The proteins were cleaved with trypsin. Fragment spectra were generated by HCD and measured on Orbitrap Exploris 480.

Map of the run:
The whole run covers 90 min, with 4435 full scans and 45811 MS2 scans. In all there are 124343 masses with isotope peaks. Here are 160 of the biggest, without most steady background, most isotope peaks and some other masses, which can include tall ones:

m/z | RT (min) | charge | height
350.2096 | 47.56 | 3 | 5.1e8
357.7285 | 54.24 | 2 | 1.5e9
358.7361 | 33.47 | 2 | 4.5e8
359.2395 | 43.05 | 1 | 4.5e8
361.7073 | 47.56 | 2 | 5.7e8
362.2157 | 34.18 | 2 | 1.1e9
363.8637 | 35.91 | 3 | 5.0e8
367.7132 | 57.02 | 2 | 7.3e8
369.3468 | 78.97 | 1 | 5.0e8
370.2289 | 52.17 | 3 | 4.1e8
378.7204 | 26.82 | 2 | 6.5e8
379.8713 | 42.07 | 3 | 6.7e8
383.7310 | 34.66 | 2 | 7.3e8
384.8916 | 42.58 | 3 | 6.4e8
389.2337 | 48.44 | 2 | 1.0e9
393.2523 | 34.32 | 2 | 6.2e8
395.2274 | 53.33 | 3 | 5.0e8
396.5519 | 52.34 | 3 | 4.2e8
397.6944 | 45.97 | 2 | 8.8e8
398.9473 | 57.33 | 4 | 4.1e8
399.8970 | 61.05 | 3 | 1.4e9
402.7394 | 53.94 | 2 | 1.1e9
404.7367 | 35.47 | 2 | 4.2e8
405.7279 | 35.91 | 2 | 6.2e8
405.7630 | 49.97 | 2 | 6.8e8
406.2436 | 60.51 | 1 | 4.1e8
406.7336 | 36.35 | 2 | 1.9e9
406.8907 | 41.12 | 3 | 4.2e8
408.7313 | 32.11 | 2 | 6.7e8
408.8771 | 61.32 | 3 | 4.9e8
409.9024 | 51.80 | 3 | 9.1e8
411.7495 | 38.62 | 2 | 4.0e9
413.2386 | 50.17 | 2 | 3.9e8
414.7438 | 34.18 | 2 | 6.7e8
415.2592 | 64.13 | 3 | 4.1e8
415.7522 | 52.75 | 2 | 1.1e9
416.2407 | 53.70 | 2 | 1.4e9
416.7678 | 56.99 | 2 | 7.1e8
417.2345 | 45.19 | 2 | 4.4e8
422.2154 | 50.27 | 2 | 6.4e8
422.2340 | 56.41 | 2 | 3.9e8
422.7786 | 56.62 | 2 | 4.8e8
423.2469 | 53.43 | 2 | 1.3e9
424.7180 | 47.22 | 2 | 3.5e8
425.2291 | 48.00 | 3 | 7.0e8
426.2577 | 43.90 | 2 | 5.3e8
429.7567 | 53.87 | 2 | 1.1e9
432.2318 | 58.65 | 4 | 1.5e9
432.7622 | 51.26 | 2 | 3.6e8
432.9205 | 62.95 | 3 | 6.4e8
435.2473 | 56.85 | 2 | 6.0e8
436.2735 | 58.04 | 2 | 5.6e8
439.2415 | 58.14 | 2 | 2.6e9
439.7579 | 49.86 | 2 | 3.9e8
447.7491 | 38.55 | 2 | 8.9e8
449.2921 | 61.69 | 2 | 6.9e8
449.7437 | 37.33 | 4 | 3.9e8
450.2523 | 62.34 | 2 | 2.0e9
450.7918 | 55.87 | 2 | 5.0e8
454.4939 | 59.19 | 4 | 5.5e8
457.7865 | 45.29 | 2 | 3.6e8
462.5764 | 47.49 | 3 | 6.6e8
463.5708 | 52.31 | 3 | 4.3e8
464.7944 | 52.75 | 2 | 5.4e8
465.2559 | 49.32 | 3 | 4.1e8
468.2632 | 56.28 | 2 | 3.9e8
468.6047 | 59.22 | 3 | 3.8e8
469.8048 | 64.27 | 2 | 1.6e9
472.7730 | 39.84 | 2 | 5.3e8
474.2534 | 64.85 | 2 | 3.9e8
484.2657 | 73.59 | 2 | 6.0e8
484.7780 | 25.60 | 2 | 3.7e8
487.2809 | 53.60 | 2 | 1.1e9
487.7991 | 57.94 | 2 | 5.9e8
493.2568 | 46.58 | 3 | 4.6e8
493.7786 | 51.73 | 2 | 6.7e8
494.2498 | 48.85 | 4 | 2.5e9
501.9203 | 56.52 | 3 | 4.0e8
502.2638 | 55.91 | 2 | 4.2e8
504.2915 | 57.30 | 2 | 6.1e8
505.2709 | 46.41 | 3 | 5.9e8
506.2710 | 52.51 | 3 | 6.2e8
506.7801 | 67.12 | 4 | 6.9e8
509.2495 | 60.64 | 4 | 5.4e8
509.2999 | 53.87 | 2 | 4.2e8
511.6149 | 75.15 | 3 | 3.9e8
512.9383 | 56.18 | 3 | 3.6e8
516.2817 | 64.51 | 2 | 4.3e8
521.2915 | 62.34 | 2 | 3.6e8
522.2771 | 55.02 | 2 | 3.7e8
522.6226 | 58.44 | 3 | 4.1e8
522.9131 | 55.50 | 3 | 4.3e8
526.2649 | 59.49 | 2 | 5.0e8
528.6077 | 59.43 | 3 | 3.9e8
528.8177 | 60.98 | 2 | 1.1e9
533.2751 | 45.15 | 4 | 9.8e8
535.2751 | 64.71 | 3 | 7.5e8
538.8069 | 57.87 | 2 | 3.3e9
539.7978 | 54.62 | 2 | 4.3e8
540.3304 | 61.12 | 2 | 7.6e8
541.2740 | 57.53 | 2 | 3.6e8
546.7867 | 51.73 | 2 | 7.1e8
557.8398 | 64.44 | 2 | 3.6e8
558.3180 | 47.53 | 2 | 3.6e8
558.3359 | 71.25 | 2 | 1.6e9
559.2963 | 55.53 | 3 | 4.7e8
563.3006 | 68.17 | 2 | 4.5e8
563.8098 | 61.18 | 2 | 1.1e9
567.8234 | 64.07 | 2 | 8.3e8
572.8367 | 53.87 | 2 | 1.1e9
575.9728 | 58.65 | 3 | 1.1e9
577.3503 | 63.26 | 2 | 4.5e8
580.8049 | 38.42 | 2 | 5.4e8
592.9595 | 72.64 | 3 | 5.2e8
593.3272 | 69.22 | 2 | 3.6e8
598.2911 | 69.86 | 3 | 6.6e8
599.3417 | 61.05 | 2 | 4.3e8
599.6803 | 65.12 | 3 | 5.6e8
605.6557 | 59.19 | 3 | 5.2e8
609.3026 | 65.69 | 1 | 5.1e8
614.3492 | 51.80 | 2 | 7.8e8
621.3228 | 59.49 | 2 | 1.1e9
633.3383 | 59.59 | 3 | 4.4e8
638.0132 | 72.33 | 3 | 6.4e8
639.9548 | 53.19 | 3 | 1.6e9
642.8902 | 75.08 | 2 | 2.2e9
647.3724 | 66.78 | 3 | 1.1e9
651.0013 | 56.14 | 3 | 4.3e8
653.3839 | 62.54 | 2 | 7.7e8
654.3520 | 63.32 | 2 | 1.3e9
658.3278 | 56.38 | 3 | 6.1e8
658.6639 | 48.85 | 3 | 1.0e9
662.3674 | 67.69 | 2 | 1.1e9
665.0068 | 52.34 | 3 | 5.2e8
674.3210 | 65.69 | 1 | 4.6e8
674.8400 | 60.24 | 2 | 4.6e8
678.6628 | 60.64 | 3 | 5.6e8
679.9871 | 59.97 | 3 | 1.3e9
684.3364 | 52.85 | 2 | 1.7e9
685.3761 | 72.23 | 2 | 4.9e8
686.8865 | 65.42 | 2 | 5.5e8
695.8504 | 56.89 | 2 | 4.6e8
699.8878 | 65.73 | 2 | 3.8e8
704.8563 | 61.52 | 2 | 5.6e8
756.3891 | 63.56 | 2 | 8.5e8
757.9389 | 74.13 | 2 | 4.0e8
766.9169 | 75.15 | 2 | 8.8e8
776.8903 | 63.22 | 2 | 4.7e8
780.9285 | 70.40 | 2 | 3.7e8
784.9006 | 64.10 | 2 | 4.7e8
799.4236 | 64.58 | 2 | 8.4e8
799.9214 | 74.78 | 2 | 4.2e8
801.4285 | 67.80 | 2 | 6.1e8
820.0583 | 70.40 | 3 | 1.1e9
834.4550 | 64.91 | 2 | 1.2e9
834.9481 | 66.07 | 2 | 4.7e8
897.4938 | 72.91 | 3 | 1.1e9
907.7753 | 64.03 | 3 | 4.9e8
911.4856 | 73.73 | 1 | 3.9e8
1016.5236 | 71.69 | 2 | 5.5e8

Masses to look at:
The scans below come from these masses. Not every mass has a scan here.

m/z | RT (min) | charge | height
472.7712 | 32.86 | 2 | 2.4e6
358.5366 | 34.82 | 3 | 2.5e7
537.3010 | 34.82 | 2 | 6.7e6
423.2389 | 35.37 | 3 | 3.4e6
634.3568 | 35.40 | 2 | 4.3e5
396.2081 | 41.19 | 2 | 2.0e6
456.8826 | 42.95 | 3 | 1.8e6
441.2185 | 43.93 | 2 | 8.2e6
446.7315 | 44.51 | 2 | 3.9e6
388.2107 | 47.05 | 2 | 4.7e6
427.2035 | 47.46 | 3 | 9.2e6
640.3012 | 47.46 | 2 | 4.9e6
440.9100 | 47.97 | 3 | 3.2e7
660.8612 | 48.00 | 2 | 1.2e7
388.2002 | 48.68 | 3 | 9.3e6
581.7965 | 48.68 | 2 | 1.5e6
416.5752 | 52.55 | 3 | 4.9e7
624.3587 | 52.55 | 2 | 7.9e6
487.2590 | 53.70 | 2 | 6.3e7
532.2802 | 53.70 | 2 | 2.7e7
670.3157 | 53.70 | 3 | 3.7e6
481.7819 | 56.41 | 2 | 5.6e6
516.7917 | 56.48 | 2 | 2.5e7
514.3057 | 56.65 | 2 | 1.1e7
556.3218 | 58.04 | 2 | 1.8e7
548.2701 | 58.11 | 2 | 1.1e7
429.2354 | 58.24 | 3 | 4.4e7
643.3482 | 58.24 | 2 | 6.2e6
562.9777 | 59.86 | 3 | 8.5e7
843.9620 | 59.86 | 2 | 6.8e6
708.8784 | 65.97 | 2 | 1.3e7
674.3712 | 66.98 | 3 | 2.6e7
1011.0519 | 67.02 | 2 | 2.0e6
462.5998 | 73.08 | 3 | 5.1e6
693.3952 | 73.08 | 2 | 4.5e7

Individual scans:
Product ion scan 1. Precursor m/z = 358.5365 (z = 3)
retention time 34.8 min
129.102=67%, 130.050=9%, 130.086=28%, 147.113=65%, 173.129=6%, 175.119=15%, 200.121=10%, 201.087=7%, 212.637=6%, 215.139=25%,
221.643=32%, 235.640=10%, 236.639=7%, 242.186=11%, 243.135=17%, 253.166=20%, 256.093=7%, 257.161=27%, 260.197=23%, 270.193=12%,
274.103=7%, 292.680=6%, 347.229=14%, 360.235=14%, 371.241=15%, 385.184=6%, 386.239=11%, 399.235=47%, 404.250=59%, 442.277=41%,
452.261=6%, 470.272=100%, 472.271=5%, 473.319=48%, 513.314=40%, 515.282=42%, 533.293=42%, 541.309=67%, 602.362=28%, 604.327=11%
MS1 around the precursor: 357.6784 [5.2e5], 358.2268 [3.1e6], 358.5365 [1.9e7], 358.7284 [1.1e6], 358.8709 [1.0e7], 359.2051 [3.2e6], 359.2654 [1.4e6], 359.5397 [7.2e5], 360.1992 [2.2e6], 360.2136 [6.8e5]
Top hit: LREAAEGSLK
Confidence in the match: 0.99
Fragment assignments: 129.102 (y1-H2O); 130.086 (y1-NH3); 147.113 (y1); 200.121 (b3²⁺); 201.087 (int(EA)); 235.640 (b4²⁺); 242.186 (y2-H2O); 253.166 (b2-NH3); 256.093 (int(EGS-H2O)); 260.197 (y2); 270.193 (b2); 274.103 (int(EGS)); 347.229 (y3); 371.241 (a3); 386.239 (y4-H2O); 399.235 (b3); 404.250 (y4); 442.277 (a4); 452.261 (b4-H2O); 470.272 (b4); 513.314 (a5); 515.282 (y5-H2O); 533.293 (y5); 541.309 (b5); 604.327 (y6)

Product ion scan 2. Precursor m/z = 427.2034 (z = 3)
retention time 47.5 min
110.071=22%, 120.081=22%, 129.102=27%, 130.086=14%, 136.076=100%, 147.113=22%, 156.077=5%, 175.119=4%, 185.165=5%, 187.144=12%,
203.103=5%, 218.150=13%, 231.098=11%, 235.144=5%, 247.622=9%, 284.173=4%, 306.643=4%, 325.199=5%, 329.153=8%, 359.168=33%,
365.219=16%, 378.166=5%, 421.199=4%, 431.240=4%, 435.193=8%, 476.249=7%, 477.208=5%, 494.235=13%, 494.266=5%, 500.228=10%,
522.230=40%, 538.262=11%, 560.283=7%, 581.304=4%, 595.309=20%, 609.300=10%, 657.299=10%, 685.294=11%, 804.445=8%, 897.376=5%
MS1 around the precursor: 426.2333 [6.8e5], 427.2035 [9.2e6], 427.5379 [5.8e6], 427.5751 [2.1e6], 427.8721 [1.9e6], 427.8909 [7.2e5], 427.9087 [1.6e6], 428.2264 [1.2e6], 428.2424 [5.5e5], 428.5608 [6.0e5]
Top hit: SRDYYTEFAK
Confidence in the match: 0.99
Fragment assignments: 120.081 (Imm-F); 129.102 (y1-H2O); 130.086 (y1-NH3); 136.076 (Imm-Y); 147.113 (y1); 203.103 (int(TE-CO)); 218.150 (y2); 231.098 (int(TE)); 359.168 (b3); 365.219 (y3); 378.166 (int(TEF)); 421.199 (parent-H2O³⁺); 476.249 (y4-H2O); 494.235 (a4); 494.266 (y4); 522.230 (b4); 595.309 (y5); 657.299 (a5); 685.294 (b5); 897.376 (b7-H2O)

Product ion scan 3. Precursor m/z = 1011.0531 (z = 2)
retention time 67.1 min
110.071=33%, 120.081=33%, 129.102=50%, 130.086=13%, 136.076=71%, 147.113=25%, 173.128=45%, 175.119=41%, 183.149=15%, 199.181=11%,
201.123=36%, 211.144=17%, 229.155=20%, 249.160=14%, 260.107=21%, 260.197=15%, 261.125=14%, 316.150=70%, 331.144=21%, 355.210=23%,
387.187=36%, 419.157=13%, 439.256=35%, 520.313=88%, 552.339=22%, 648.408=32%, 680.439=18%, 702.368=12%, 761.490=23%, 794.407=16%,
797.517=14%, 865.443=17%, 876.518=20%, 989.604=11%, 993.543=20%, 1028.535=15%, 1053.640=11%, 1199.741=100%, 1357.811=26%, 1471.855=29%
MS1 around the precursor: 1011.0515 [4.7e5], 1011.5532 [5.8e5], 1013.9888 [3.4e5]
Top hit: SIDAYNGTPLLDIKPYIK
Confidence in the match: 0.99
Fragment assignments: 129.102 (y1-H2O); 130.086 (y1-NH3); 136.076 (Imm-Y); 147.113 (y1); 173.128 (a2); 183.149 (int(PL-CO)); 201.123 (b2); 211.144 (int(PL)); 260.197 (y2); 261.125 (int(PY)); 316.150 (b3); 387.187 (b4); 439.256 (int(PLLD)); 520.313 (y4); 552.339 (int(PLLDI)); 648.408 (y5); 680.439 (int(PLLDIK)); 761.490 (y6); 876.518 (y7); 989.604 (y8); 1199.741 (y10); 1357.811 (y12); 1471.855 (y13)

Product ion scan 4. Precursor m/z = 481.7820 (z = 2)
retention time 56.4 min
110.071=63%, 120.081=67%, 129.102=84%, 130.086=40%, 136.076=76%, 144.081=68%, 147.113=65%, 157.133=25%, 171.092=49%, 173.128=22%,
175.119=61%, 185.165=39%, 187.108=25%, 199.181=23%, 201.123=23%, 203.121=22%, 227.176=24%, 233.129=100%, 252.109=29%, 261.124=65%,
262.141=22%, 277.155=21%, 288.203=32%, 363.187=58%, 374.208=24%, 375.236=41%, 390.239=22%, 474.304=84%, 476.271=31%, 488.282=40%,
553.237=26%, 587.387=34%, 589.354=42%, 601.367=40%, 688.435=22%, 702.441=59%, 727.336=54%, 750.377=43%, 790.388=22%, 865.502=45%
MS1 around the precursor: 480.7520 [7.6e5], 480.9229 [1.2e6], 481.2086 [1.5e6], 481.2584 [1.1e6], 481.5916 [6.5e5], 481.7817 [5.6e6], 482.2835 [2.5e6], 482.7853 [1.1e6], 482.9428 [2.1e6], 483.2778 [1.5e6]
Top hit: PYILITDK
Confidence in the match: 0.99
Fragment assignments: 129.102 (y1-H2O); 130.086 (y1-NH3); 136.076 (Imm-Y); 147.113 (y1); 233.129 (a2); 261.124 (b2); 262.141 (y2); 363.187 (y3); 374.208 (b3); 390.239 (int(YIL)); 476.271 (y4); 589.354 (y5); 702.441 (y6); 865.502 (y7)

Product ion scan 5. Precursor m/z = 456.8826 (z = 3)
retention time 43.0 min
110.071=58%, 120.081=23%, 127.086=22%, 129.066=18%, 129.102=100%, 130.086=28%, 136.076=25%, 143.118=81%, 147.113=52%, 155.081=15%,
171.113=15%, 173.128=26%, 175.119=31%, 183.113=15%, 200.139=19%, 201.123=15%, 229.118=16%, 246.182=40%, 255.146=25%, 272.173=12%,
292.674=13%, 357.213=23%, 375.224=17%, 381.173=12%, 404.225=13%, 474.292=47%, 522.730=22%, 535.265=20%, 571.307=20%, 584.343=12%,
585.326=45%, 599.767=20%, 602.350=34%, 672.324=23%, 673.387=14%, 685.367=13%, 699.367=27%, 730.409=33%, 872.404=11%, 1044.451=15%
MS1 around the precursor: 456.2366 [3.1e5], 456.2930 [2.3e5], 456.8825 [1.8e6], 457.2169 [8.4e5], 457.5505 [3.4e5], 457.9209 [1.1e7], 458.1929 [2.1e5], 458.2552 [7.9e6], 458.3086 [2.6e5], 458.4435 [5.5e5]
Top hit: GIGPGDAEHMTQR
Confidence in the match: 0.99
Fragment assignments: 110.071 (Imm-H); 143.118 (a2); 171.113 (b2); 175.119 (y1); 200.139 (a3); 381.173 (y10³⁺); 404.225 (y3); 522.730 (y9²⁺); 535.265 (y4); 599.767 (y11²⁺); 672.324 (y5); 872.404 (y7); 1044.451 (y9)

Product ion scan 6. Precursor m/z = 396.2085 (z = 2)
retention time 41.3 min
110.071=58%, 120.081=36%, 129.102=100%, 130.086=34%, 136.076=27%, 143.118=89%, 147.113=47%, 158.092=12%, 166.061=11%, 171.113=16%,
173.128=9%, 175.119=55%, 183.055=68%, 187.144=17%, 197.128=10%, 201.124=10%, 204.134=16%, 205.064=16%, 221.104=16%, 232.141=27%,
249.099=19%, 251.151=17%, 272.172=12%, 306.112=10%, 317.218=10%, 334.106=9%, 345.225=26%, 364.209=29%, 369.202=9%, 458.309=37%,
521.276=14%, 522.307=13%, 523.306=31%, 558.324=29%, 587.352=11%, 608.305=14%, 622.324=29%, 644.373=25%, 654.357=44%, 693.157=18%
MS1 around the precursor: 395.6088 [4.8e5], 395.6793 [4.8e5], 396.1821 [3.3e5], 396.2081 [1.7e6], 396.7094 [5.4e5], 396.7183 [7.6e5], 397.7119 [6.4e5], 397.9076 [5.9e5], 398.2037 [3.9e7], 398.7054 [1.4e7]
Top hit: M(+15.99)GELIGR
Confidence in the match: 0.98
Fragment assignments: 158.092 (y1-NH3); 175.119 (y1); 205.064 (b2); 232.141 (y2); 306.112 (a3); 334.106 (b3); 345.225 (y3); 364.209 (parent-CH4SO²⁺); 458.309 (y4); 587.352 (y5); 644.373 (y6)

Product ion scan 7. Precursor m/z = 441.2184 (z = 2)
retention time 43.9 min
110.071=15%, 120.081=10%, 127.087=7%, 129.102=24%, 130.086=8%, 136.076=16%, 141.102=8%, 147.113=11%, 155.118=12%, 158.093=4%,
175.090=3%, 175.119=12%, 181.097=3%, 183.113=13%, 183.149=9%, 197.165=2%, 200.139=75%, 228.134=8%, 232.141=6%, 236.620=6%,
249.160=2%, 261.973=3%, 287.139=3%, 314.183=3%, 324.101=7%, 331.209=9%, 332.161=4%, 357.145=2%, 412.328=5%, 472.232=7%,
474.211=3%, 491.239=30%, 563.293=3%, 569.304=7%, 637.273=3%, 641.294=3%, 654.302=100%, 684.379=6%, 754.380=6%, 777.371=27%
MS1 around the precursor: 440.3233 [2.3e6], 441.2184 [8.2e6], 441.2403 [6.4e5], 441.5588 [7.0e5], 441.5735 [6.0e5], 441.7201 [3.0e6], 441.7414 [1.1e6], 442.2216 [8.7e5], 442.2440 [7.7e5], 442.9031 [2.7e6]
Top hit: NIYC(+57.02)VGR
Confidence in the match: 0.99
Fragment assignments: 136.076 (Imm-Y); 158.093 (y1-NH3); 175.119 (y1); 200.139 (a2); 228.134 (b2); 232.141 (y2); 314.183 (y3-NH3); 324.101 (int(YC(+57.02))); 331.209 (y3); 474.211 (y4-NH3); 491.239 (y4); 637.273 (y5-NH3); 654.302 (y5)

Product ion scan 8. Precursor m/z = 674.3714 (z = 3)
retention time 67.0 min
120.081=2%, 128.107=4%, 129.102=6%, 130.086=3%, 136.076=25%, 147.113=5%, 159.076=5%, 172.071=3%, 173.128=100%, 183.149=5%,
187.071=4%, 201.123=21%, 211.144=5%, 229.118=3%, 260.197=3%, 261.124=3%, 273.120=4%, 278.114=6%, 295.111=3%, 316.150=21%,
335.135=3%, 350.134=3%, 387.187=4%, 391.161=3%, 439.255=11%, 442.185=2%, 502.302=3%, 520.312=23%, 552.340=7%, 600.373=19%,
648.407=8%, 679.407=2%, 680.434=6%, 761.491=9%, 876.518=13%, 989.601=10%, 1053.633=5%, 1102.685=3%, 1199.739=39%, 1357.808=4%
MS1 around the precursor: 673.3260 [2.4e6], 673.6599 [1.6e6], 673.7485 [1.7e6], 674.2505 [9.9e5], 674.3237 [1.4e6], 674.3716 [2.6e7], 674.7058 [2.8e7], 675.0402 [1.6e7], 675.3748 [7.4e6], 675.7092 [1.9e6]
Same neutral mass as scan 3, in a different charge state and at about the same time. The peaks in common include scan 3's y2, y4, y5, y6, y7, y8, y10 and y12.
Top hit: SIDAYNGTPLLDIKPYIK
Confidence in the match: 0.99
Fragment assignments: 129.102 (y1-H2O); 130.086 (y1-NH3); 136.076 (Imm-Y); 147.113 (y1); 159.076 (int(GT)); 172.071 (int(NG)); 173.128 (a2); 183.149 (int(PL-CO)); 187.071 (int(DA)); 201.123 (b2); 211.144 (int(PL)); 229.118 (int(ID)); 260.197 (y2); 261.124 (int(PY)); 273.120 (int(NGT)); 278.114 (int(YN)); 316.150 (b3); 335.135 (int(YNG)); 350.134 (int(DAY)); 387.187 (b4); 439.255 (int(PLLD)); 502.302 (y4-H2O); 520.312 (y4); 552.340 (int(PLLDI)); 600.373 (y10²⁺); 648.407 (y5); 679.407 (y12²⁺); 680.434 (int(PLLDIK)); 761.491 (y6); 876.518 (y7); 989.601 (y8); 1102.685 (y9); 1199.739 (y10); 1357.808 (y12)

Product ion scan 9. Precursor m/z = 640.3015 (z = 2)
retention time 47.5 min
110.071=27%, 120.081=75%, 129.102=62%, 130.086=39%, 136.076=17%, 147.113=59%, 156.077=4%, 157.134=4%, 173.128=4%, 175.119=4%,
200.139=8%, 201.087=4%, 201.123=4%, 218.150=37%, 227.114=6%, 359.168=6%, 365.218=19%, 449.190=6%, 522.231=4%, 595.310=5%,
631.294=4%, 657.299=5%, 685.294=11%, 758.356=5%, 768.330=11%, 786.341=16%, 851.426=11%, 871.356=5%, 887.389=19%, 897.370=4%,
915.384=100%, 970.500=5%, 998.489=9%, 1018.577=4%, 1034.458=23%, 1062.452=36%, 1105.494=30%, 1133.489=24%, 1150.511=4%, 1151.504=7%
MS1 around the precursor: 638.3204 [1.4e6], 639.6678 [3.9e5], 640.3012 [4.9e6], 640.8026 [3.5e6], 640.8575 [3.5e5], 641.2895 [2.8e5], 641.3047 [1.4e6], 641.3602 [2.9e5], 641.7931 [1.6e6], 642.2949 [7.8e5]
The same neutral mass as scan 2, in a different charge state and at about the same time. Shared peaks include that scan's b3, b4, b5, y1, y2, y3 and y5.
Top hit: SRDYYTEFAK
Confidence in the match: 0.99
Fragment assignments: 120.081 (Imm-F); 129.102 (y1-H2O); 130.086 (y1-NH3); 136.076 (Imm-Y); 147.113 (y1); 200.139 (y2-H2O); 201.123 (y2-NH3); 218.150 (y2); 227.114 (b2-NH3); 359.168 (b3); 365.218 (y3); 449.190 (b7-H2O²⁺); 522.231 (b4); 595.310 (y5); 631.294 (parent-H2O²⁺); 657.299 (a5); 685.294 (b5); 768.330 (b6-H2O); 786.341 (b6); 887.389 (a7); 897.370 (b7-H2O); 915.384 (b7); 1034.458 (a8); 1062.452 (b8); 1105.494 (a9); 1133.489 (b9)

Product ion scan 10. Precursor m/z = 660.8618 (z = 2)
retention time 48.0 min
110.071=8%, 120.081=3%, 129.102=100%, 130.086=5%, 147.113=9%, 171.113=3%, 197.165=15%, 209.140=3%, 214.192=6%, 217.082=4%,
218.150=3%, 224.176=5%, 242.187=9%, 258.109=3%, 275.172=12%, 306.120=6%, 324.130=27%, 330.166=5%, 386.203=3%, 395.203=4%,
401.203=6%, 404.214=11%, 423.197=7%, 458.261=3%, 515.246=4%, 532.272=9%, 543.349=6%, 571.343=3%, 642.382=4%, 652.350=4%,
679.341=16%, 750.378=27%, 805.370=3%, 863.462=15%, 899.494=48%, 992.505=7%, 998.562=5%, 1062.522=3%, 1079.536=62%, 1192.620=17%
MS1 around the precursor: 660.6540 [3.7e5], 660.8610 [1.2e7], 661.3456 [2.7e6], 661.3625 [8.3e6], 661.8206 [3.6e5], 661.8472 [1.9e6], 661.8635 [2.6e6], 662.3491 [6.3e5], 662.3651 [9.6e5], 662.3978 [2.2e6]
Top hit: KISEIAFQEGAK
Confidence in the match: 0.99
Fragment assignments: 120.081 (Imm-F); 129.102 (y1-H2O); 130.086 (y1-NH3); 147.113 (y1); 214.192 (a2); 217.082 (int(SE)); 218.150 (y2); 224.176 (b2-H2O); 242.187 (b2); 258.109 (int(QE)); 275.172 (y3); 330.166 (int(ISE)); 386.203 (y4-H2O); 401.203 (int(SEIA)); 404.214 (y4); 458.261 (b4); 515.246 (y5-NH3); 532.272 (y5); 543.349 (a5); 571.343 (b5); 642.382 (b6); 652.350 (parent-NH3²⁺); 679.341 (y6); 750.378 (y7); 863.462 (y8); 899.494 (b8-H2O); 992.505 (y9); 1079.536 (y10); 1192.620 (y11)

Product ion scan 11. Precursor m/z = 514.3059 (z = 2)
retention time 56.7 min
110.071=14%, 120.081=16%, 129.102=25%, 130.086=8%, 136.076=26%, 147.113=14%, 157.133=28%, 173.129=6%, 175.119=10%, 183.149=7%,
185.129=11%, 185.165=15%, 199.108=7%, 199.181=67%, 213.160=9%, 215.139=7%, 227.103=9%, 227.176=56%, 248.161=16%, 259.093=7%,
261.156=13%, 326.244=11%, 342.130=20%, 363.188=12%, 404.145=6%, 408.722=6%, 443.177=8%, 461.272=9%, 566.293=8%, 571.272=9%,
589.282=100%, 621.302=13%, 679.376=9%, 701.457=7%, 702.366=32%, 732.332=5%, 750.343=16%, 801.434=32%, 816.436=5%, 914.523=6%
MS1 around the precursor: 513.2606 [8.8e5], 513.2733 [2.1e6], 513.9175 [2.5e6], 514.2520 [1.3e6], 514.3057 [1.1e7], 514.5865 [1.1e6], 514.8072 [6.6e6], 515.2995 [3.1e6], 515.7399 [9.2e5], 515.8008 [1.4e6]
Top hit: LLVLPEDTK
Confidence in the match: 0.99
Fragment assignments: 129.102 (y1-H2O); 130.086 (y1-NH3); 147.113 (y1); 185.165 (int(LV-CO)); 199.108 (int(PE-CO)); 199.181 (a2); 213.160 (int(LV)); 227.103 (int(PE)); 227.176 (b2); 248.161 (y2); 326.244 (b3); 342.130 (int(PED)); 363.188 (y3); 443.177 (int(PEDT)); 571.272 (y5-H2O); 589.282 (y5); 702.366 (y6); 801.434 (y7); 914.523 (y8)

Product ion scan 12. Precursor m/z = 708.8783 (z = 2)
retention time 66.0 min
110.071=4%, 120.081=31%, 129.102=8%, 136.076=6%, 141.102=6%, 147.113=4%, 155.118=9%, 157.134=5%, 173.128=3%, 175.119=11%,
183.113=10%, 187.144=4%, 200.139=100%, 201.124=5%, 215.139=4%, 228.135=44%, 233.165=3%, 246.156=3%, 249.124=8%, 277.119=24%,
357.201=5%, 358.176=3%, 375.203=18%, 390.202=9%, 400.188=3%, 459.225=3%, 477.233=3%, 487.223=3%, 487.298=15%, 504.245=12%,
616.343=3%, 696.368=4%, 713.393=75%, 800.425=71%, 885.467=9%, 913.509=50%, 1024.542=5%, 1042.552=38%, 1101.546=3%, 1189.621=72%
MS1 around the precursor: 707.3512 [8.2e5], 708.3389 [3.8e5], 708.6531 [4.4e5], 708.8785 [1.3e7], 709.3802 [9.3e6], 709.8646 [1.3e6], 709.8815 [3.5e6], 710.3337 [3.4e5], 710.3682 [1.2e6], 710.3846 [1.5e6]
Top hit: NIFELSPEGALAR
Confidence in the match: 0.99
Fragment assignments: 120.081 (Imm-F); 173.128 (int(LS-CO)); 175.119 (y1); 183.113 (int(LS-H2O)); 200.139 (a2); 201.124 (int(LS)); 228.135 (b2); 246.156 (y2); 249.124 (int(FE-CO)); 277.119 (int(FE)); 357.201 (y7²⁺); 358.176 (b3-NH3); 375.203 (b3); 390.202 (int(IFE)); 477.233 (int(FELS)); 487.223 (b4-NH3); 487.298 (y5); 504.245 (b4); 616.343 (y6); 696.368 (y7-NH3); 713.393 (y7); 800.425 (y8); 913.509 (y9); 1024.542 (y10-H2O); 1042.552 (y10); 1189.621 (y11)

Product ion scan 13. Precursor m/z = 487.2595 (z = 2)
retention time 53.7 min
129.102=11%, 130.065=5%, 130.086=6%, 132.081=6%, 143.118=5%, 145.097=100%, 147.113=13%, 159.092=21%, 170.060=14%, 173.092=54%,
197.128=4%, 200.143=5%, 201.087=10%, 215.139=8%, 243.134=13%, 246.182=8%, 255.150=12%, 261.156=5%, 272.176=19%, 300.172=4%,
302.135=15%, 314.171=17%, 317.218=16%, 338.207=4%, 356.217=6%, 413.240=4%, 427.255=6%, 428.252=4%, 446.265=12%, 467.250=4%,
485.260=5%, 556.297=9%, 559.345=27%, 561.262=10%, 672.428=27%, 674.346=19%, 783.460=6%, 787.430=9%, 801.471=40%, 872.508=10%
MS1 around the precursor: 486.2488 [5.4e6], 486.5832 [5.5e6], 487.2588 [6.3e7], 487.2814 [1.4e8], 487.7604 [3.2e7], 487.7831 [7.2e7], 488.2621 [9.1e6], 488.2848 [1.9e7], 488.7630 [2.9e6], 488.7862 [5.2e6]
Top hit: WLIDNANK
Confidence in the match: 0.99
Fragment assignments: 129.102 (y1-H2O); 130.086 (y1-NH3); 147.113 (y1); 159.092 (Imm-W); 261.156 (y2); 272.176 (a2); 300.172 (b2); 561.262 (y5); 674.346 (y6); 787.430 (y7)
Likely co-fragmented peptide: TAEILEAVK (2+, m/z 487.28): 173.092 (b2); 246.182 (y2); 302.135 (b3); 317.218 (y3); 559.345 (y5); 672.428 (y6); 801.471 (y7); 872.508 (y8)

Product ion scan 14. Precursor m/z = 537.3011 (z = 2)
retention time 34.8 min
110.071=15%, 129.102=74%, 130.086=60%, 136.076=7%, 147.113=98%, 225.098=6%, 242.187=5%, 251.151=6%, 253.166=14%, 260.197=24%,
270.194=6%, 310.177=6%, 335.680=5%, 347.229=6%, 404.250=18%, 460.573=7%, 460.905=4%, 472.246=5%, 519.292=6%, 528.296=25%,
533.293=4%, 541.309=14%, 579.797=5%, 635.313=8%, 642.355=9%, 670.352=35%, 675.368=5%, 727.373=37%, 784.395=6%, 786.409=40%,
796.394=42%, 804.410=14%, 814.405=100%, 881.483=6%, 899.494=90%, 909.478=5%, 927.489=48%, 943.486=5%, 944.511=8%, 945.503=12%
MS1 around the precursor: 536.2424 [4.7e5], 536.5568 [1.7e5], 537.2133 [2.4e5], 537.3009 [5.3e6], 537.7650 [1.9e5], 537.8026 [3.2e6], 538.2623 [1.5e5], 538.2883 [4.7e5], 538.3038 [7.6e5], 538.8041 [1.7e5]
The same neutral mass as scan 1, at another charge and at about the same time. Recurring here: that scan's b2, b5, y1, y2, y3, y4 and y5.
Top hit: LREAAEGSLK
Confidence in the match: 0.99
Fragment assignments: 129.102 (y1-H2O); 130.086 (y1-NH3); 147.113 (y1); 242.187 (y2-H2O); 253.166 (b2-NH3); 260.197 (y2); 270.194 (b2); 335.680 (b6²⁺); 347.229 (y3); 404.250 (y4); 472.246 (y9-NH3²⁺); 528.296 (parent-H2O²⁺); 533.293 (y5); 541.309 (b5); 642.355 (a6); 670.352 (b6); 675.368 (y7); 727.373 (b7); 786.409 (a8); 796.394 (b8-H2O); 804.410 (y8); 814.405 (b8); 899.494 (a9); 909.478 (b9-H2O); 927.489 (b9); 943.486 (y9-NH3)

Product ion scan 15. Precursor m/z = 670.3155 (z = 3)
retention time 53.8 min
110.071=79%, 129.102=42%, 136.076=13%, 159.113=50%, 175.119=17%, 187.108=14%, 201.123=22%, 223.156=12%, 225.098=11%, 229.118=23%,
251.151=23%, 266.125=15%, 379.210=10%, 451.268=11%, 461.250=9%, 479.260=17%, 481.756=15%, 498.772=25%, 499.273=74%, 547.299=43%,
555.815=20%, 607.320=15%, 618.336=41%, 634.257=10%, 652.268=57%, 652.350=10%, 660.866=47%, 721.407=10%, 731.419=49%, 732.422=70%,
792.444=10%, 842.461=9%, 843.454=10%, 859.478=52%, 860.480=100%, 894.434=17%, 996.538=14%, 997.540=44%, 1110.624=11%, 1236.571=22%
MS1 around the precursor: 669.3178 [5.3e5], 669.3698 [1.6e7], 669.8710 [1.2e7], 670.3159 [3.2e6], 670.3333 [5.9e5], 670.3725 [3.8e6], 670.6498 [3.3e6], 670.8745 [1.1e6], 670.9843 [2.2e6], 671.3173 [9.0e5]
Top hit: SVEEEAKPNMPFGEGPYK
Confidence in the match: 0.60
Fragment assignments: 129.102 (y1-H2O); 136.076 (Imm-Y); 159.113 (a2); 187.108 (b2); 894.434 (y8); 1236.571 (y11)
Likely co-fragmented peptide: EVLHQLAPQFR (2+, m/z 669.37): 175.119 (y1); 229.118 (b2); 479.260 (b4); 547.299 (y4); 607.320 (b5); 618.336 (y5); 731.419 (y6); 859.478 (y7); 996.538 (y8)

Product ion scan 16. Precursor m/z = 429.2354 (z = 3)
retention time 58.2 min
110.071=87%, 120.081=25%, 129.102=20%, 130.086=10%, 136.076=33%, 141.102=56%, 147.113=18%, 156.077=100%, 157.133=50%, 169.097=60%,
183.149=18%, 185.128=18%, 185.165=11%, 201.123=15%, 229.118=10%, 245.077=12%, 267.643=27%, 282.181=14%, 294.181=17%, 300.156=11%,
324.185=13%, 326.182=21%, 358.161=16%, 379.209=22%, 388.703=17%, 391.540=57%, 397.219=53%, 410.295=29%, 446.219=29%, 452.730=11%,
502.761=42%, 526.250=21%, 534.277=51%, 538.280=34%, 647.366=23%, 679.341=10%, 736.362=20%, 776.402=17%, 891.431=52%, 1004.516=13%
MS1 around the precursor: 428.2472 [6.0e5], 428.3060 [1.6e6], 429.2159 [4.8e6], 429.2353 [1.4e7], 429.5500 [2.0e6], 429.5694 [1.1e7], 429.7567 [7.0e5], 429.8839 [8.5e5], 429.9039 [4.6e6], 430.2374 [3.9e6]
Top hit: LPALDEIHAGLH
Confidence in the match: 0.99
Fragment assignments: 110.071 (Imm-H); 141.102 (int(PA-CO)); 156.077 (y1); 157.133 (int(AL-CO)); 169.097 (int(PA)); 183.149 (a2); 185.128 (int(AL)); 201.123 (int(LD-CO)); 229.118 (int(LD)); 245.077 (int(DE)); 267.643 (y5²⁺); 282.181 (b3); 300.156 (int(ALD)); 324.185 (y6²⁺); 326.182 (y3); 358.161 (int(LDE)); 379.209 (y4-H2O); 388.703 (y7²⁺); 391.540 (y11³⁺); 397.219 (y4); 446.219 (y8²⁺); 502.761 (y9²⁺); 526.250 (int(PALDE)); 534.277 (y5); 538.280 (y10²⁺); 647.366 (y6); 776.402 (y7); 891.431 (y8); 1004.516 (y9)

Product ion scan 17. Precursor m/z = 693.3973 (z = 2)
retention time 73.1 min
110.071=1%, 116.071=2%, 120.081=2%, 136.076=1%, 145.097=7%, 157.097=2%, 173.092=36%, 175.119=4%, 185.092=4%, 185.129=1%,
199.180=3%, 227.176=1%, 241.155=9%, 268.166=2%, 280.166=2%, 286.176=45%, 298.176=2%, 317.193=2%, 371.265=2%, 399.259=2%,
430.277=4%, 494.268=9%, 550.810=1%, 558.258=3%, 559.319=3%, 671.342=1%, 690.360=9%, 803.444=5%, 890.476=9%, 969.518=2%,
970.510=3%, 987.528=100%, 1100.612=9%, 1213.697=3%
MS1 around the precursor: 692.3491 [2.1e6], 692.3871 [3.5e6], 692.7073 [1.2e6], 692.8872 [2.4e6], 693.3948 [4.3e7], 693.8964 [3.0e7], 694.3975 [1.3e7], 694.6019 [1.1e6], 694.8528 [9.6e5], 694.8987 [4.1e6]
Top hit: TALLPSIMEIAAR
Confidence in the match: 0.99
Fragment assignments: 145.097 (a2); 157.097 (int(PS-CO)); 173.092 (b2); 175.119 (y1); 185.092 (int(PS)); 185.129 (int(AL)); 199.180 (int(LL-CO)); 227.176 (int(LL)); 268.166 (b3-H2O); 280.166 (int(LPS-H2O)); 286.176 (b3); 298.176 (int(LPS)); 317.193 (y3); 371.265 (a4); 399.259 (b4); 430.277 (y4); 494.268 (y9²⁺); 550.810 (y10²⁺); 558.258 (int(PSIME)); 559.319 (y5); 671.342 (int(PSIMEI)); 690.360 (y6); 803.444 (y7); 890.476 (y8); 969.518 (y9-H2O); 970.510 (y9-NH3); 987.528 (y9); 1100.612 (y10); 1213.697 (y11)

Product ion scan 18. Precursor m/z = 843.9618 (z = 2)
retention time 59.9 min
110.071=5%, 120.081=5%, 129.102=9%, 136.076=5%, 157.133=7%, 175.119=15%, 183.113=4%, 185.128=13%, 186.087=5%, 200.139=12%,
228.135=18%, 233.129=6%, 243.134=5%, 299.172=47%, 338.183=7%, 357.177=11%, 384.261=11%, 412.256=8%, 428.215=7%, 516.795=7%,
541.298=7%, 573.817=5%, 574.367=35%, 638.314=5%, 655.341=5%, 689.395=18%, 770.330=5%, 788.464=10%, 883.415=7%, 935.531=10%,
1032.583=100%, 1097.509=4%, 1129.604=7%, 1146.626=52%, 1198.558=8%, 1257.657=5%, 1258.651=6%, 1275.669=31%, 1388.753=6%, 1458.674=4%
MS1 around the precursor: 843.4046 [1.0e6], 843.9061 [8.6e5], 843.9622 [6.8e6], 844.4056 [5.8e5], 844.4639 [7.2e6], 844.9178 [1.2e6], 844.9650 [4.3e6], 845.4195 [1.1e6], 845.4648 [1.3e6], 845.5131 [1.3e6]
Top hit: LANLENPFVDGTIKR
Confidence in the match: 0.99
Fragment assignments: 120.081 (Imm-F); 157.133 (a2); 175.119 (y1); 185.128 (b2); 186.087 (int(AN)); 200.139 (int(NL-CO)); 228.135 (int(NL)); 243.134 (int(LE)); 299.172 (b3); 357.177 (int(NLE)); 384.261 (a4); 412.256 (b4); 428.215 (int(ANLE)); 516.795 (y9²⁺); 541.298 (b5); 573.817 (y10²⁺); 574.367 (y5); 638.314 (b6-NH3); 655.341 (b6); 689.395 (y6); 788.464 (y7); 935.531 (y8); 1032.583 (y9); 1129.604 (y10-NH3); 1146.626 (y10); 1257.657 (y11-H2O); 1258.651 (y11-NH3); 1275.669 (y11); 1388.753 (y12)

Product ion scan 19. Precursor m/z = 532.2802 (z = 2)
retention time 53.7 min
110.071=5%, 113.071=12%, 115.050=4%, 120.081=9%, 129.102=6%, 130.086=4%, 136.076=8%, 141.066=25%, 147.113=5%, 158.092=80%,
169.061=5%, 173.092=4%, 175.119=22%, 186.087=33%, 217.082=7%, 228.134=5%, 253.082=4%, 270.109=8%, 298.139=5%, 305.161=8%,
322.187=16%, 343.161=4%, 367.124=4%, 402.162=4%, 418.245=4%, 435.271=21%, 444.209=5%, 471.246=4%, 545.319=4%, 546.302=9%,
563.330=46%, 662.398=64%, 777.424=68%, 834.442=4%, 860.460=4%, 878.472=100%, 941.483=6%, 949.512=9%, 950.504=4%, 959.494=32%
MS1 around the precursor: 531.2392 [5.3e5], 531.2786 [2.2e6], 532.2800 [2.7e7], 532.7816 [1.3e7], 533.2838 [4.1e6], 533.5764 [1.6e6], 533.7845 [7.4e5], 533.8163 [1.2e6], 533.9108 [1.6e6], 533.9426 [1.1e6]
Top hit: NATDVQIFR
Confidence in the match: 0.99
Fragment assignments: 120.081 (Imm-F); 158.092 (a2); 169.061 (b2-NH3); 173.092 (int(AT)); 175.119 (y1); 186.087 (b2); 217.082 (int(TD)); 228.134 (int(VQ)); 270.109 (b3-NH3); 305.161 (y2-NH3); 322.187 (y2); 343.161 (int(DVQ)); 402.162 (b4); 418.245 (y3-NH3); 435.271 (y3); 444.209 (int(TDVQ)); 545.319 (y4-H2O); 546.302 (y4-NH3); 563.330 (y4); 662.398 (y5); 777.424 (y6); 860.460 (y7-H2O); 878.472 (y7); 949.512 (y8)

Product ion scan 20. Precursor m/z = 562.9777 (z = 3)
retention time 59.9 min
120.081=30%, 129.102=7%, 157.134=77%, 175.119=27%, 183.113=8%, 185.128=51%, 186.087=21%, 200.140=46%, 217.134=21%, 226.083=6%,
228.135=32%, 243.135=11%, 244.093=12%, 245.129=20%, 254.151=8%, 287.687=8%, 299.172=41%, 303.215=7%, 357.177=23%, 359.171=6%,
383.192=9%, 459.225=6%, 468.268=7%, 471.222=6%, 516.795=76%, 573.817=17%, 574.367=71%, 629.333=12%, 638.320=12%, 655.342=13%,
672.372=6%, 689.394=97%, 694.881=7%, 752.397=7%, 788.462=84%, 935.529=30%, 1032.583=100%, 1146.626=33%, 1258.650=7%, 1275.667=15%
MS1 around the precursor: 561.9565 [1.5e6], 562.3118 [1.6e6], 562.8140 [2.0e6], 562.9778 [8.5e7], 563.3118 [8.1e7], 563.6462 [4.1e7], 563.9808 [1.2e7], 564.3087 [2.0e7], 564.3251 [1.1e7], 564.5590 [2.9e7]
Same neutral mass as scan 18, in a different charge state and at about the same time. Shared peaks include scan 18's y6, y7, y8, y9, y9²⁺, y10, y10²⁺ and y11.
Top hit: LANLENPFVDGTIKR
Confidence in the match: 0.99
Fragment assignments: 120.081 (Imm-F); 157.134 (a2); 175.119 (y1); 185.128 (b2); 186.087 (int(AN)); 200.140 (y3-NH3²⁺); 217.134 (int(PF-CO)); 226.083 (int(EN-H2O)); 228.135 (int(NL)); 243.135 (int(LE)); 244.093 (int(EN)); 245.129 (int(PF)); 287.687 (y5²⁺); 299.172 (b3); 303.215 (y2); 357.177 (int(NLE)); 359.171 (int(NPF)); 459.225 (int(PFVD)); 468.268 (y8²⁺); 471.222 (int(NLEN)); 516.795 (y9²⁺); 573.817 (y10²⁺); 574.367 (y5); 629.333 (y11-H2O²⁺); 638.320 (b6-NH3); 655.342 (b6); 672.372 (y6-NH3); 689.394 (y6); 694.881 (y12²⁺); 752.397 (b7); 788.462 (y7); 935.529 (y8); 1032.583 (y9); 1146.626 (y10); 1258.650 (y11-NH3); 1275.667 (y11)

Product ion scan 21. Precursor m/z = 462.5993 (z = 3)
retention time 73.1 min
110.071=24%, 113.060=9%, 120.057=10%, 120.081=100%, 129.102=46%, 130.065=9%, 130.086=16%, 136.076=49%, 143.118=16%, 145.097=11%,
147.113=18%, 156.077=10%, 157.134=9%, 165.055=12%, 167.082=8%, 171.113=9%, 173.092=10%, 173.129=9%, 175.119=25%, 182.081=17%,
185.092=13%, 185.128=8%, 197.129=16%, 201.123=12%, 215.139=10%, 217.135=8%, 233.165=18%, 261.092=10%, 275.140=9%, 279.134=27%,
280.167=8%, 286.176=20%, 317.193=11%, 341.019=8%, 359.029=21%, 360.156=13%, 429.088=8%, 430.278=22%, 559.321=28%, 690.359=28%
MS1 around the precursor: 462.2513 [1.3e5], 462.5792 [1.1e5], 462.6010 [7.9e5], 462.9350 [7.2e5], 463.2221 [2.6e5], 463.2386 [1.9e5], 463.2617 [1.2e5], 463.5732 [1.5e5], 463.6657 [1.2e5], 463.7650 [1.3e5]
Same neutral mass as scan 17, in a different charge state and at about the same time. The peaks in common include scan 17's b2, b3, y1, y3, y4, y5 and y6.
Top hit: TALLPSIMEIAAR
Confidence in the match: 0.99
Fragment assignments: 145.097 (a2); 173.092 (b2); 175.119 (y1); 280.167 (y5²⁺); 286.176 (b3); 317.193 (y3); 430.278 (y4); 559.321 (y5); 690.359 (y6)

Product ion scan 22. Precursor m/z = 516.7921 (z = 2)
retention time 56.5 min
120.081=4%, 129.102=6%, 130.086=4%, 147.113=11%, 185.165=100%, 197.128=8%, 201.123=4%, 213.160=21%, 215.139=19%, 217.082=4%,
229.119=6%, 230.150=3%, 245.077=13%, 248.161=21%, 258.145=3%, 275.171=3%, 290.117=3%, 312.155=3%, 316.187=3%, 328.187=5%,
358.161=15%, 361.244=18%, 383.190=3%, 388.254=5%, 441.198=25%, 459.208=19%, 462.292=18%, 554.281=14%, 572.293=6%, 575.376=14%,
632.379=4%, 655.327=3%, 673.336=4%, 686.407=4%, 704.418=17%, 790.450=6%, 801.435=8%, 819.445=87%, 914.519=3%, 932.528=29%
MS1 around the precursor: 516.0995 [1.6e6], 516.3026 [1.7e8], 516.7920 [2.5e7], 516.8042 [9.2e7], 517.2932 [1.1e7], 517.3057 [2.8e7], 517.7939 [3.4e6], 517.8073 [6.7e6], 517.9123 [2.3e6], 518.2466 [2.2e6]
Top hit: EISAMILQK
Confidence in the match: 0.90
Fragment assignments: 129.102 (y1-H2O); 130.086 (y1-NH3); 147.113 (y1); 215.139 (a2); 258.145 (y2-NH3); 275.171 (y2); 312.155 (b3-H2O); 383.190 (b4-H2O); 388.254 (y3); 632.379 (y5); 790.450 (y7)

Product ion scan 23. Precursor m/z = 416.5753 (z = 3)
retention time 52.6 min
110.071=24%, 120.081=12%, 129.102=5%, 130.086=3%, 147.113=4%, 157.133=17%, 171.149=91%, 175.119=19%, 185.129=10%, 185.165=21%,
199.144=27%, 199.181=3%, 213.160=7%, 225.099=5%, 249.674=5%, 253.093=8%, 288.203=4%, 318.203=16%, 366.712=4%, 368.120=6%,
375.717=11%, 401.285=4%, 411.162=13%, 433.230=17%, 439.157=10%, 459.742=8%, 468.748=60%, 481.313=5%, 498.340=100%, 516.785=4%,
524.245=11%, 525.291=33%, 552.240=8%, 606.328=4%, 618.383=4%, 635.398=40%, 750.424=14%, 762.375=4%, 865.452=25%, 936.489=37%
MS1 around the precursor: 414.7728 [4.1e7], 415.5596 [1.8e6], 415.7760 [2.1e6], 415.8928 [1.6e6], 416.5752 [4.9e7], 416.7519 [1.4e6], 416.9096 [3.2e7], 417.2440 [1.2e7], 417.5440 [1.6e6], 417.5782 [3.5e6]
Top hit: VVIADDHPLLR
Confidence in the match: 0.99
Fragment assignments: 110.071 (Imm-H); 157.133 (int(IA-CO)); 171.149 (a2); 175.119 (y1); 185.129 (int(IA)); 185.165 (int(VI-CO)); 199.144 (b2); 213.160 (int(VI)); 225.099 (int(DH-CO)); 249.674 (y4²⁺); 253.093 (int(DH)); 288.203 (y2); 318.203 (y5²⁺); 366.712 (y6-H2O²⁺); 368.120 (int(DDH)); 375.717 (y6²⁺); 401.285 (y3); 433.230 (y7²⁺); 439.157 (int(ADDH)); 459.742 (y8-H2O²⁺); 468.748 (y8²⁺); 481.313 (y4-NH3); 498.340 (y4); 525.291 (y9²⁺); 635.398 (y5); 750.424 (y6); 865.452 (y7); 936.489 (y8)

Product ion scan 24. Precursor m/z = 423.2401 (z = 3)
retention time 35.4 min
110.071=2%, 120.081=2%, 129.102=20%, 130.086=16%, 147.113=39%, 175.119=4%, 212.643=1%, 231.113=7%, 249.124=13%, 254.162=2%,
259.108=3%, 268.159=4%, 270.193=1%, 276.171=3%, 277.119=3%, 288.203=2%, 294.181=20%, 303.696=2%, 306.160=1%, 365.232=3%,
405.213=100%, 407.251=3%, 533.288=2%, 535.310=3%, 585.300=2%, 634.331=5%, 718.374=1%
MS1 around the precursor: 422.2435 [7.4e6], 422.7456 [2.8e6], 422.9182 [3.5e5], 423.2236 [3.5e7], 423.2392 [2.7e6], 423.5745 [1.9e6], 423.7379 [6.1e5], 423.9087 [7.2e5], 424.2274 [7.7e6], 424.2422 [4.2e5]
Top hit: IRHQVTQVMR
Confidence in the match: 0.90
Fragment assignments: 110.071 (Imm-H); 175.119 (y1); 268.159 (b4²⁺); 270.193 (b2); 306.160 (y2); 407.251 (b3); 533.288 (y4); 535.310 (b4); 634.331 (y5)

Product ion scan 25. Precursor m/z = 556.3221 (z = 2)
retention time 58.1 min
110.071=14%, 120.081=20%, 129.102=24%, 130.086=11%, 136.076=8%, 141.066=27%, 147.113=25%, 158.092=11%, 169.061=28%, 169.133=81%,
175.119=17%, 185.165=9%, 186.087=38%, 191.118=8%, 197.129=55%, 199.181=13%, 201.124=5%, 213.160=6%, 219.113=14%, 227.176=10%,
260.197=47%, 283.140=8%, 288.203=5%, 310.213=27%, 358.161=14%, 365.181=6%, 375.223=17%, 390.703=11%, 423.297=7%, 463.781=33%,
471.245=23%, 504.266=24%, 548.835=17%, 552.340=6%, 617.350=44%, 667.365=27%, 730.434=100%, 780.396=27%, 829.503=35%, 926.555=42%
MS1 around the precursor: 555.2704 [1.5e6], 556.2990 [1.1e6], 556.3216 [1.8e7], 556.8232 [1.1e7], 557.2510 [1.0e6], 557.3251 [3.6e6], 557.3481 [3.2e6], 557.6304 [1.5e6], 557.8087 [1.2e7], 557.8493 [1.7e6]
Top hit: ANPVIIEDLK
Confidence in the match: 0.99
Fragment assignments: 129.102 (y1-H2O); 130.086 (y1-NH3); 147.113 (y1); 158.092 (a2); 169.061 (b2-NH3); 169.133 (int(PV-CO)); 185.165 (int(VI-CO)); 186.087 (b2); 197.129 (int(PV)); 199.181 (int(II-CO)); 213.160 (int(VI)); 227.176 (int(II)); 260.197 (y2); 283.140 (b3); 310.213 (int(PVI)); 358.161 (int(IED)); 365.181 (b4-NH3); 375.223 (y3); 423.297 (int(PVII)); 463.781 (y8²⁺); 471.245 (int(IIED)); 504.266 (y4); 552.340 (int(PVIIE)); 617.350 (y5); 667.365 (int(PVIIED)); 730.434 (y6); 829.503 (y7); 926.555 (y8)

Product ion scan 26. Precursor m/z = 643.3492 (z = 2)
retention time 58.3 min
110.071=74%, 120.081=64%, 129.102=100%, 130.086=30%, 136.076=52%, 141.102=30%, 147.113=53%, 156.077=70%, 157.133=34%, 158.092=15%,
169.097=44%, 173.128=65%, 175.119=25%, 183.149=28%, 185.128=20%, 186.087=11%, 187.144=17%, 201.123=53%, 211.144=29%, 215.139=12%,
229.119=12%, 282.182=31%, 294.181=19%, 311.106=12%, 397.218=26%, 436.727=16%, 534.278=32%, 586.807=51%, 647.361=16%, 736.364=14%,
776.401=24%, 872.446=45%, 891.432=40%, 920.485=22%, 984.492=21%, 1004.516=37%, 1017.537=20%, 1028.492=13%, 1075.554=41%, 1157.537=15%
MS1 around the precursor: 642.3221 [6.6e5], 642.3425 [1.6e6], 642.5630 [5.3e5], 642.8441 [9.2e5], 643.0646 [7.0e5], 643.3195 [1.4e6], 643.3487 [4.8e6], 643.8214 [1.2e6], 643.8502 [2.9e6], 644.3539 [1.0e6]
Same neutral mass as scan 16, at another charge and at about the same time. Recurring here: scan 16's b3, y1, y4, y5, y6, y7, y8 and y9.
Top hit: LPALDEIHAGLH
Confidence in the match: 0.99
Fragment assignments: 110.071 (Imm-H); 156.077 (y1); 183.149 (a2); 211.144 (b2); 282.182 (b3); 397.218 (y4); 534.278 (y5); 586.807 (y11²⁺); 647.361 (y6); 776.401 (y7); 891.432 (y8); 1004.516 (y9); 1017.537 (b10); 1075.554 (y10)

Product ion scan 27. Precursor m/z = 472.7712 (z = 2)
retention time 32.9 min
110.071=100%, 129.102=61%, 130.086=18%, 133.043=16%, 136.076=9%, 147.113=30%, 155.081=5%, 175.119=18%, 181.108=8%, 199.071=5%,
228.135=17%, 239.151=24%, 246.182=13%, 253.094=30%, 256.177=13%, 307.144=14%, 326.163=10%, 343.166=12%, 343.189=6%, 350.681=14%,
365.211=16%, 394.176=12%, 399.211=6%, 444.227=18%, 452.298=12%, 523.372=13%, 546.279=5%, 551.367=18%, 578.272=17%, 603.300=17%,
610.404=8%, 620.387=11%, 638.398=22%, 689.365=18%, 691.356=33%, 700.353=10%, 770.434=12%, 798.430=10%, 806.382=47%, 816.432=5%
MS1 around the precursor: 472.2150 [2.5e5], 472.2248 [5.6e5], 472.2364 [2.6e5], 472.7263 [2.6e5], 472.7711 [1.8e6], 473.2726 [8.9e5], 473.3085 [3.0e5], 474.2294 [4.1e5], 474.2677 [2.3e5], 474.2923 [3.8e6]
Top hit: VRPVVSC(+57.02)K
Confidence in the match: 0.99
Fragment assignments: 129.102 (y1-H2O); 130.086 (y1-NH3); 133.043 (Imm-C(cam)); 147.113 (y1); 239.151 (b2-NH3); 256.177 (b2); 307.144 (y2); 394.176 (y3); 452.298 (b4); 523.372 (a5); 551.367 (b5); 610.404 (a6); 620.387 (b6-H2O); 638.398 (b6); 689.365 (y6); 770.434 (a7); 798.430 (b7)
Likely co-fragmented peptide: EDPGFSHR (2+, m/z 472.72): 175.119 (y1); 399.211 (y3); 546.279 (y4); 603.300 (y5); 700.353 (y6)

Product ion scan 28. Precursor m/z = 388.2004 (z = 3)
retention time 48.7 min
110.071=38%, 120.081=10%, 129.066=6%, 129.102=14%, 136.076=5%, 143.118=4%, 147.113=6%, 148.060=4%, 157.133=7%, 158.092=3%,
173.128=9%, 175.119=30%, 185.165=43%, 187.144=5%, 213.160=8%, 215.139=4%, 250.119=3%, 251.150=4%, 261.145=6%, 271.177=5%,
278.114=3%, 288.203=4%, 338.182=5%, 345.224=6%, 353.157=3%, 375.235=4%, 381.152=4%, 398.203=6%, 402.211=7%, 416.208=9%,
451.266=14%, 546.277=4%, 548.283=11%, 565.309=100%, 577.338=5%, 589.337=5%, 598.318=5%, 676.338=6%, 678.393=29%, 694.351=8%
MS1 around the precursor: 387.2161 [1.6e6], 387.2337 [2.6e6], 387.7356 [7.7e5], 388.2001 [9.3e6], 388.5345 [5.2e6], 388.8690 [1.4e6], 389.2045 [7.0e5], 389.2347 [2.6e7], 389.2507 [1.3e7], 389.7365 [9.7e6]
Top hit: AGADHITVHLE
Confidence in the match: 0.85
Fragment assignments: 110.071 (Imm-H); 129.066 (b2); 148.060 (y1); 261.145 (y2); 398.203 (y3); 546.277 (y10²⁺); 598.318 (y5)

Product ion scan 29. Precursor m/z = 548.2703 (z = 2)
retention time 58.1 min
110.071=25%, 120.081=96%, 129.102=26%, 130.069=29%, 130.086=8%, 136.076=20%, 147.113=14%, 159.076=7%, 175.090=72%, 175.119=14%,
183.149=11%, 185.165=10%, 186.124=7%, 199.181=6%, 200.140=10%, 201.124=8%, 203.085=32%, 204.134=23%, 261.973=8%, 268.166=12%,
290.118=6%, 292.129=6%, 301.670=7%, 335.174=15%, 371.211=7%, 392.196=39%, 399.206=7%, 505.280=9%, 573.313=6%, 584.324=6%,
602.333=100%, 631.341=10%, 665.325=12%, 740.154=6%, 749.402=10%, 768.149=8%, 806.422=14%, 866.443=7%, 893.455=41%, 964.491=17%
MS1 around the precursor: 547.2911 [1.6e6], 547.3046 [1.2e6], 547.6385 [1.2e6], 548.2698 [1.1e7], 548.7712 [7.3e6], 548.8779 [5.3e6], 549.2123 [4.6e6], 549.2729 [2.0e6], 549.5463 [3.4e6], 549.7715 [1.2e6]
Top hit: MASGFPIGMGK
Confidence in the match: 0.99
Fragment assignments: 120.081 (Imm-F); 129.102 (y1-H2O); 130.086 (y1-NH3); 147.113 (y1); 159.076 (int(AS)); 175.090 (a2); 186.124 (y2-H2O); 203.085 (b2); 204.134 (y2); 268.166 (int(PIG)); 290.118 (b3); 292.129 (int(SGF)); 301.670 (y6²⁺); 335.174 (y3); 392.196 (y4); 399.206 (int(PIGM)); 505.280 (y5); 602.333 (y6); 749.402 (y7); 806.422 (y8); 893.455 (y9); 964.491 (y10)

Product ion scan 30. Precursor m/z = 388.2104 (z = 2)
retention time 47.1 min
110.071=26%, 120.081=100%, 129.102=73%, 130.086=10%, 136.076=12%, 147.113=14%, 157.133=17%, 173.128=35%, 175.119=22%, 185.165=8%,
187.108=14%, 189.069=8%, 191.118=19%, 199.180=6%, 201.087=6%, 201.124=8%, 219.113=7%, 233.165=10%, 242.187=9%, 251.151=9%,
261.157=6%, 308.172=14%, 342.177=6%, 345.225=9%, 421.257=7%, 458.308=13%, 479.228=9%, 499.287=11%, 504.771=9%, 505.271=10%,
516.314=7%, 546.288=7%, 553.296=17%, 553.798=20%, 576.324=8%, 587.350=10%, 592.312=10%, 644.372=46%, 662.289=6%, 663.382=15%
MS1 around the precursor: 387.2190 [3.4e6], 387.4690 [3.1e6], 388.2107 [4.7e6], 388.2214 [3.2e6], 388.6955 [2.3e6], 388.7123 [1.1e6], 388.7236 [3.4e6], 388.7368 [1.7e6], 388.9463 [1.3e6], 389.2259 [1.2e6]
Relative to scan 6, the neutral mass is about 16.00 Da lighter. Shared peaks include that scan's y1, y3, y4, y5 and y6. Moved by the same mass: scan 6's b2 to 189.069.
Top hit: MGELIGR
Confidence in the match: 0.95
Fragment assignments: 175.119 (y1); 189.069 (b2); 345.225 (y3); 458.308 (y4); 587.350 (y5); 644.372 (y6)

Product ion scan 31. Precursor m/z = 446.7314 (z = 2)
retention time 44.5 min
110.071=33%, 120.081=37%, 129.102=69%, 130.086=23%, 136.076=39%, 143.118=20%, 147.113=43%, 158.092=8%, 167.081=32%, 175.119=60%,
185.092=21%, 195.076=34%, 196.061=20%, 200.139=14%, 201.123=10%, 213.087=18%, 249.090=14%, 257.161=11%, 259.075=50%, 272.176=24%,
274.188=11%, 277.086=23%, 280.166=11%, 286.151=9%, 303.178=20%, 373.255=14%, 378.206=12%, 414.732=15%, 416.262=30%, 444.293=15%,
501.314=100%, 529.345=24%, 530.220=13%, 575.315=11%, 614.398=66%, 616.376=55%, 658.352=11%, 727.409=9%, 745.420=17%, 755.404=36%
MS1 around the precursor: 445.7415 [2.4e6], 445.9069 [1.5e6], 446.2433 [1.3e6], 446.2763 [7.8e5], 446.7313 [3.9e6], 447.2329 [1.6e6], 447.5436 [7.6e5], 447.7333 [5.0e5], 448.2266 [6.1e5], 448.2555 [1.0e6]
Top hit: M(+15.99)ESLLQR
Confidence in the match: 0.99
Fragment assignments: 158.092 (y1-NH3); 175.119 (y1); 213.087 (b2-CH4SO); 249.090 (a2); 259.075 (b2-H2O); 277.086 (b2); 286.151 (y2-NH3); 303.178 (y2); 414.732 (parent-CH4SO²⁺); 416.262 (y3); 529.345 (y4); 616.376 (y5); 727.409 (y6-H2O); 745.420 (y6)

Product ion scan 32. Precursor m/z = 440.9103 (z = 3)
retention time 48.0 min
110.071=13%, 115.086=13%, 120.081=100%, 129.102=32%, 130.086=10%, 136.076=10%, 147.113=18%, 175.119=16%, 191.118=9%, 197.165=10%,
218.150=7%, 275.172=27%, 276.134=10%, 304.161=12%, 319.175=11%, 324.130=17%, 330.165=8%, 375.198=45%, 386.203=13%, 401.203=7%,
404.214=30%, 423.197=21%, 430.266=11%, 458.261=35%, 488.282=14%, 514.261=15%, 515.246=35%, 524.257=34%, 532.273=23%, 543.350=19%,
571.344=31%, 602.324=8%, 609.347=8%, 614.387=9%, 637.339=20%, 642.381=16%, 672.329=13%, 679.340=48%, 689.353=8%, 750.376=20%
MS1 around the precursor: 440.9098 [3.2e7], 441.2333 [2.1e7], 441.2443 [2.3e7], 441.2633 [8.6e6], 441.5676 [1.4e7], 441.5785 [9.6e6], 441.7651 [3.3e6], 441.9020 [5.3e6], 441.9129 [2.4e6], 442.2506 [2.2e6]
Same neutral mass as scan 10, at another charge and at about the same time. The peaks in common include that scan's b6, y1, y2, y3, y4, y5, y6 and y7.
Top hit: KISEIAFQEGAK
Confidence in the match: 0.99
Fragment assignments: 120.081 (Imm-F); 129.102 (y1-H2O); 130.086 (y1-NH3); 147.113 (y1); 218.150 (y2); 275.172 (y3); 276.134 (int(FQ)); 330.165 (int(ISE)); 386.203 (y4-H2O); 401.203 (int(SEIA)); 404.214 (y4); 430.266 (a4); 458.261 (b4); 514.261 (y5-H2O); 515.246 (y5-NH3); 532.273 (y5); 543.350 (a5); 571.344 (b5); 614.387 (a6); 642.381 (b6); 679.340 (y6); 750.376 (y7)
Likely co-fragmented peptide: GEHVPLSNIAER (3+, m/z 441.23): 175.119 (y1); 304.161 (y2); 324.130 (b3); 375.198 (y3); 423.197 (b4); 488.282 (y4); 602.324 (y5); 689.353 (y6)

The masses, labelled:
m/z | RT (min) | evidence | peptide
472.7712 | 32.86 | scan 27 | VRPVVSC(+57.02)K
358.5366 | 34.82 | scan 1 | LREAAEGSLK
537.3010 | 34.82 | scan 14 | LREAAEGSLK
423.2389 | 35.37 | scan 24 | IRHQVTQVMR
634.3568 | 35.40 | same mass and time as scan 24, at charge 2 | IRHQVTQVMR
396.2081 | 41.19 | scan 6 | M(+15.99)GELIGR
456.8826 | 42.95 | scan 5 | GIGPGDAEHMTQR
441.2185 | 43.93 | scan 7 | NIYC(+57.02)VGR
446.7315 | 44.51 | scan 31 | M(+15.99)ESLLQR
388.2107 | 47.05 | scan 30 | MGELIGR
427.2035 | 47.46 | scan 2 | SRDYYTEFAK
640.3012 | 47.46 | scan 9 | SRDYYTEFAK
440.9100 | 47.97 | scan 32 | KISEIAFQEGAK
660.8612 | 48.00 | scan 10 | KISEIAFQEGAK
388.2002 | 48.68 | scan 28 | AGADHITVHLE
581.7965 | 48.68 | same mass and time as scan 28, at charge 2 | AGADHITVHLE
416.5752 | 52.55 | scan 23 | VVIADDHPLLR
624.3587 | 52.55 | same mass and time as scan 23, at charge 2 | VVIADDHPLLR
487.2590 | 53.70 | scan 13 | WLIDNANK
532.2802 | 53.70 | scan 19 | NATDVQIFR
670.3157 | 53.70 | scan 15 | SVEEEAKPNMPFGEGPYK (uncertain)
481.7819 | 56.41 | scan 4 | PYILITDK
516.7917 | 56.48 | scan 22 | EISAMILQK
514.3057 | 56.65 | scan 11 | LLVLPEDTK
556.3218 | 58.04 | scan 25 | ANPVIIEDLK
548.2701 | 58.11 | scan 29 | MASGFPIGMGK
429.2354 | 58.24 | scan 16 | LPALDEIHAGLH
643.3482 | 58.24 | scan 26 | LPALDEIHAGLH
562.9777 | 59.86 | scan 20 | LANLENPFVDGTIKR
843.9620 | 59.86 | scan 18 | LANLENPFVDGTIKR
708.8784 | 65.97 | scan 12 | NIFELSPEGALAR
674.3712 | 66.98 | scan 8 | SIDAYNGTPLLDIKPYIK
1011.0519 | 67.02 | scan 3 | SIDAYNGTPLLDIKPYIK
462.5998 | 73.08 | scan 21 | TALLPSIMEIAAR
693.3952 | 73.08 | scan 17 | TALLPSIMEIAAR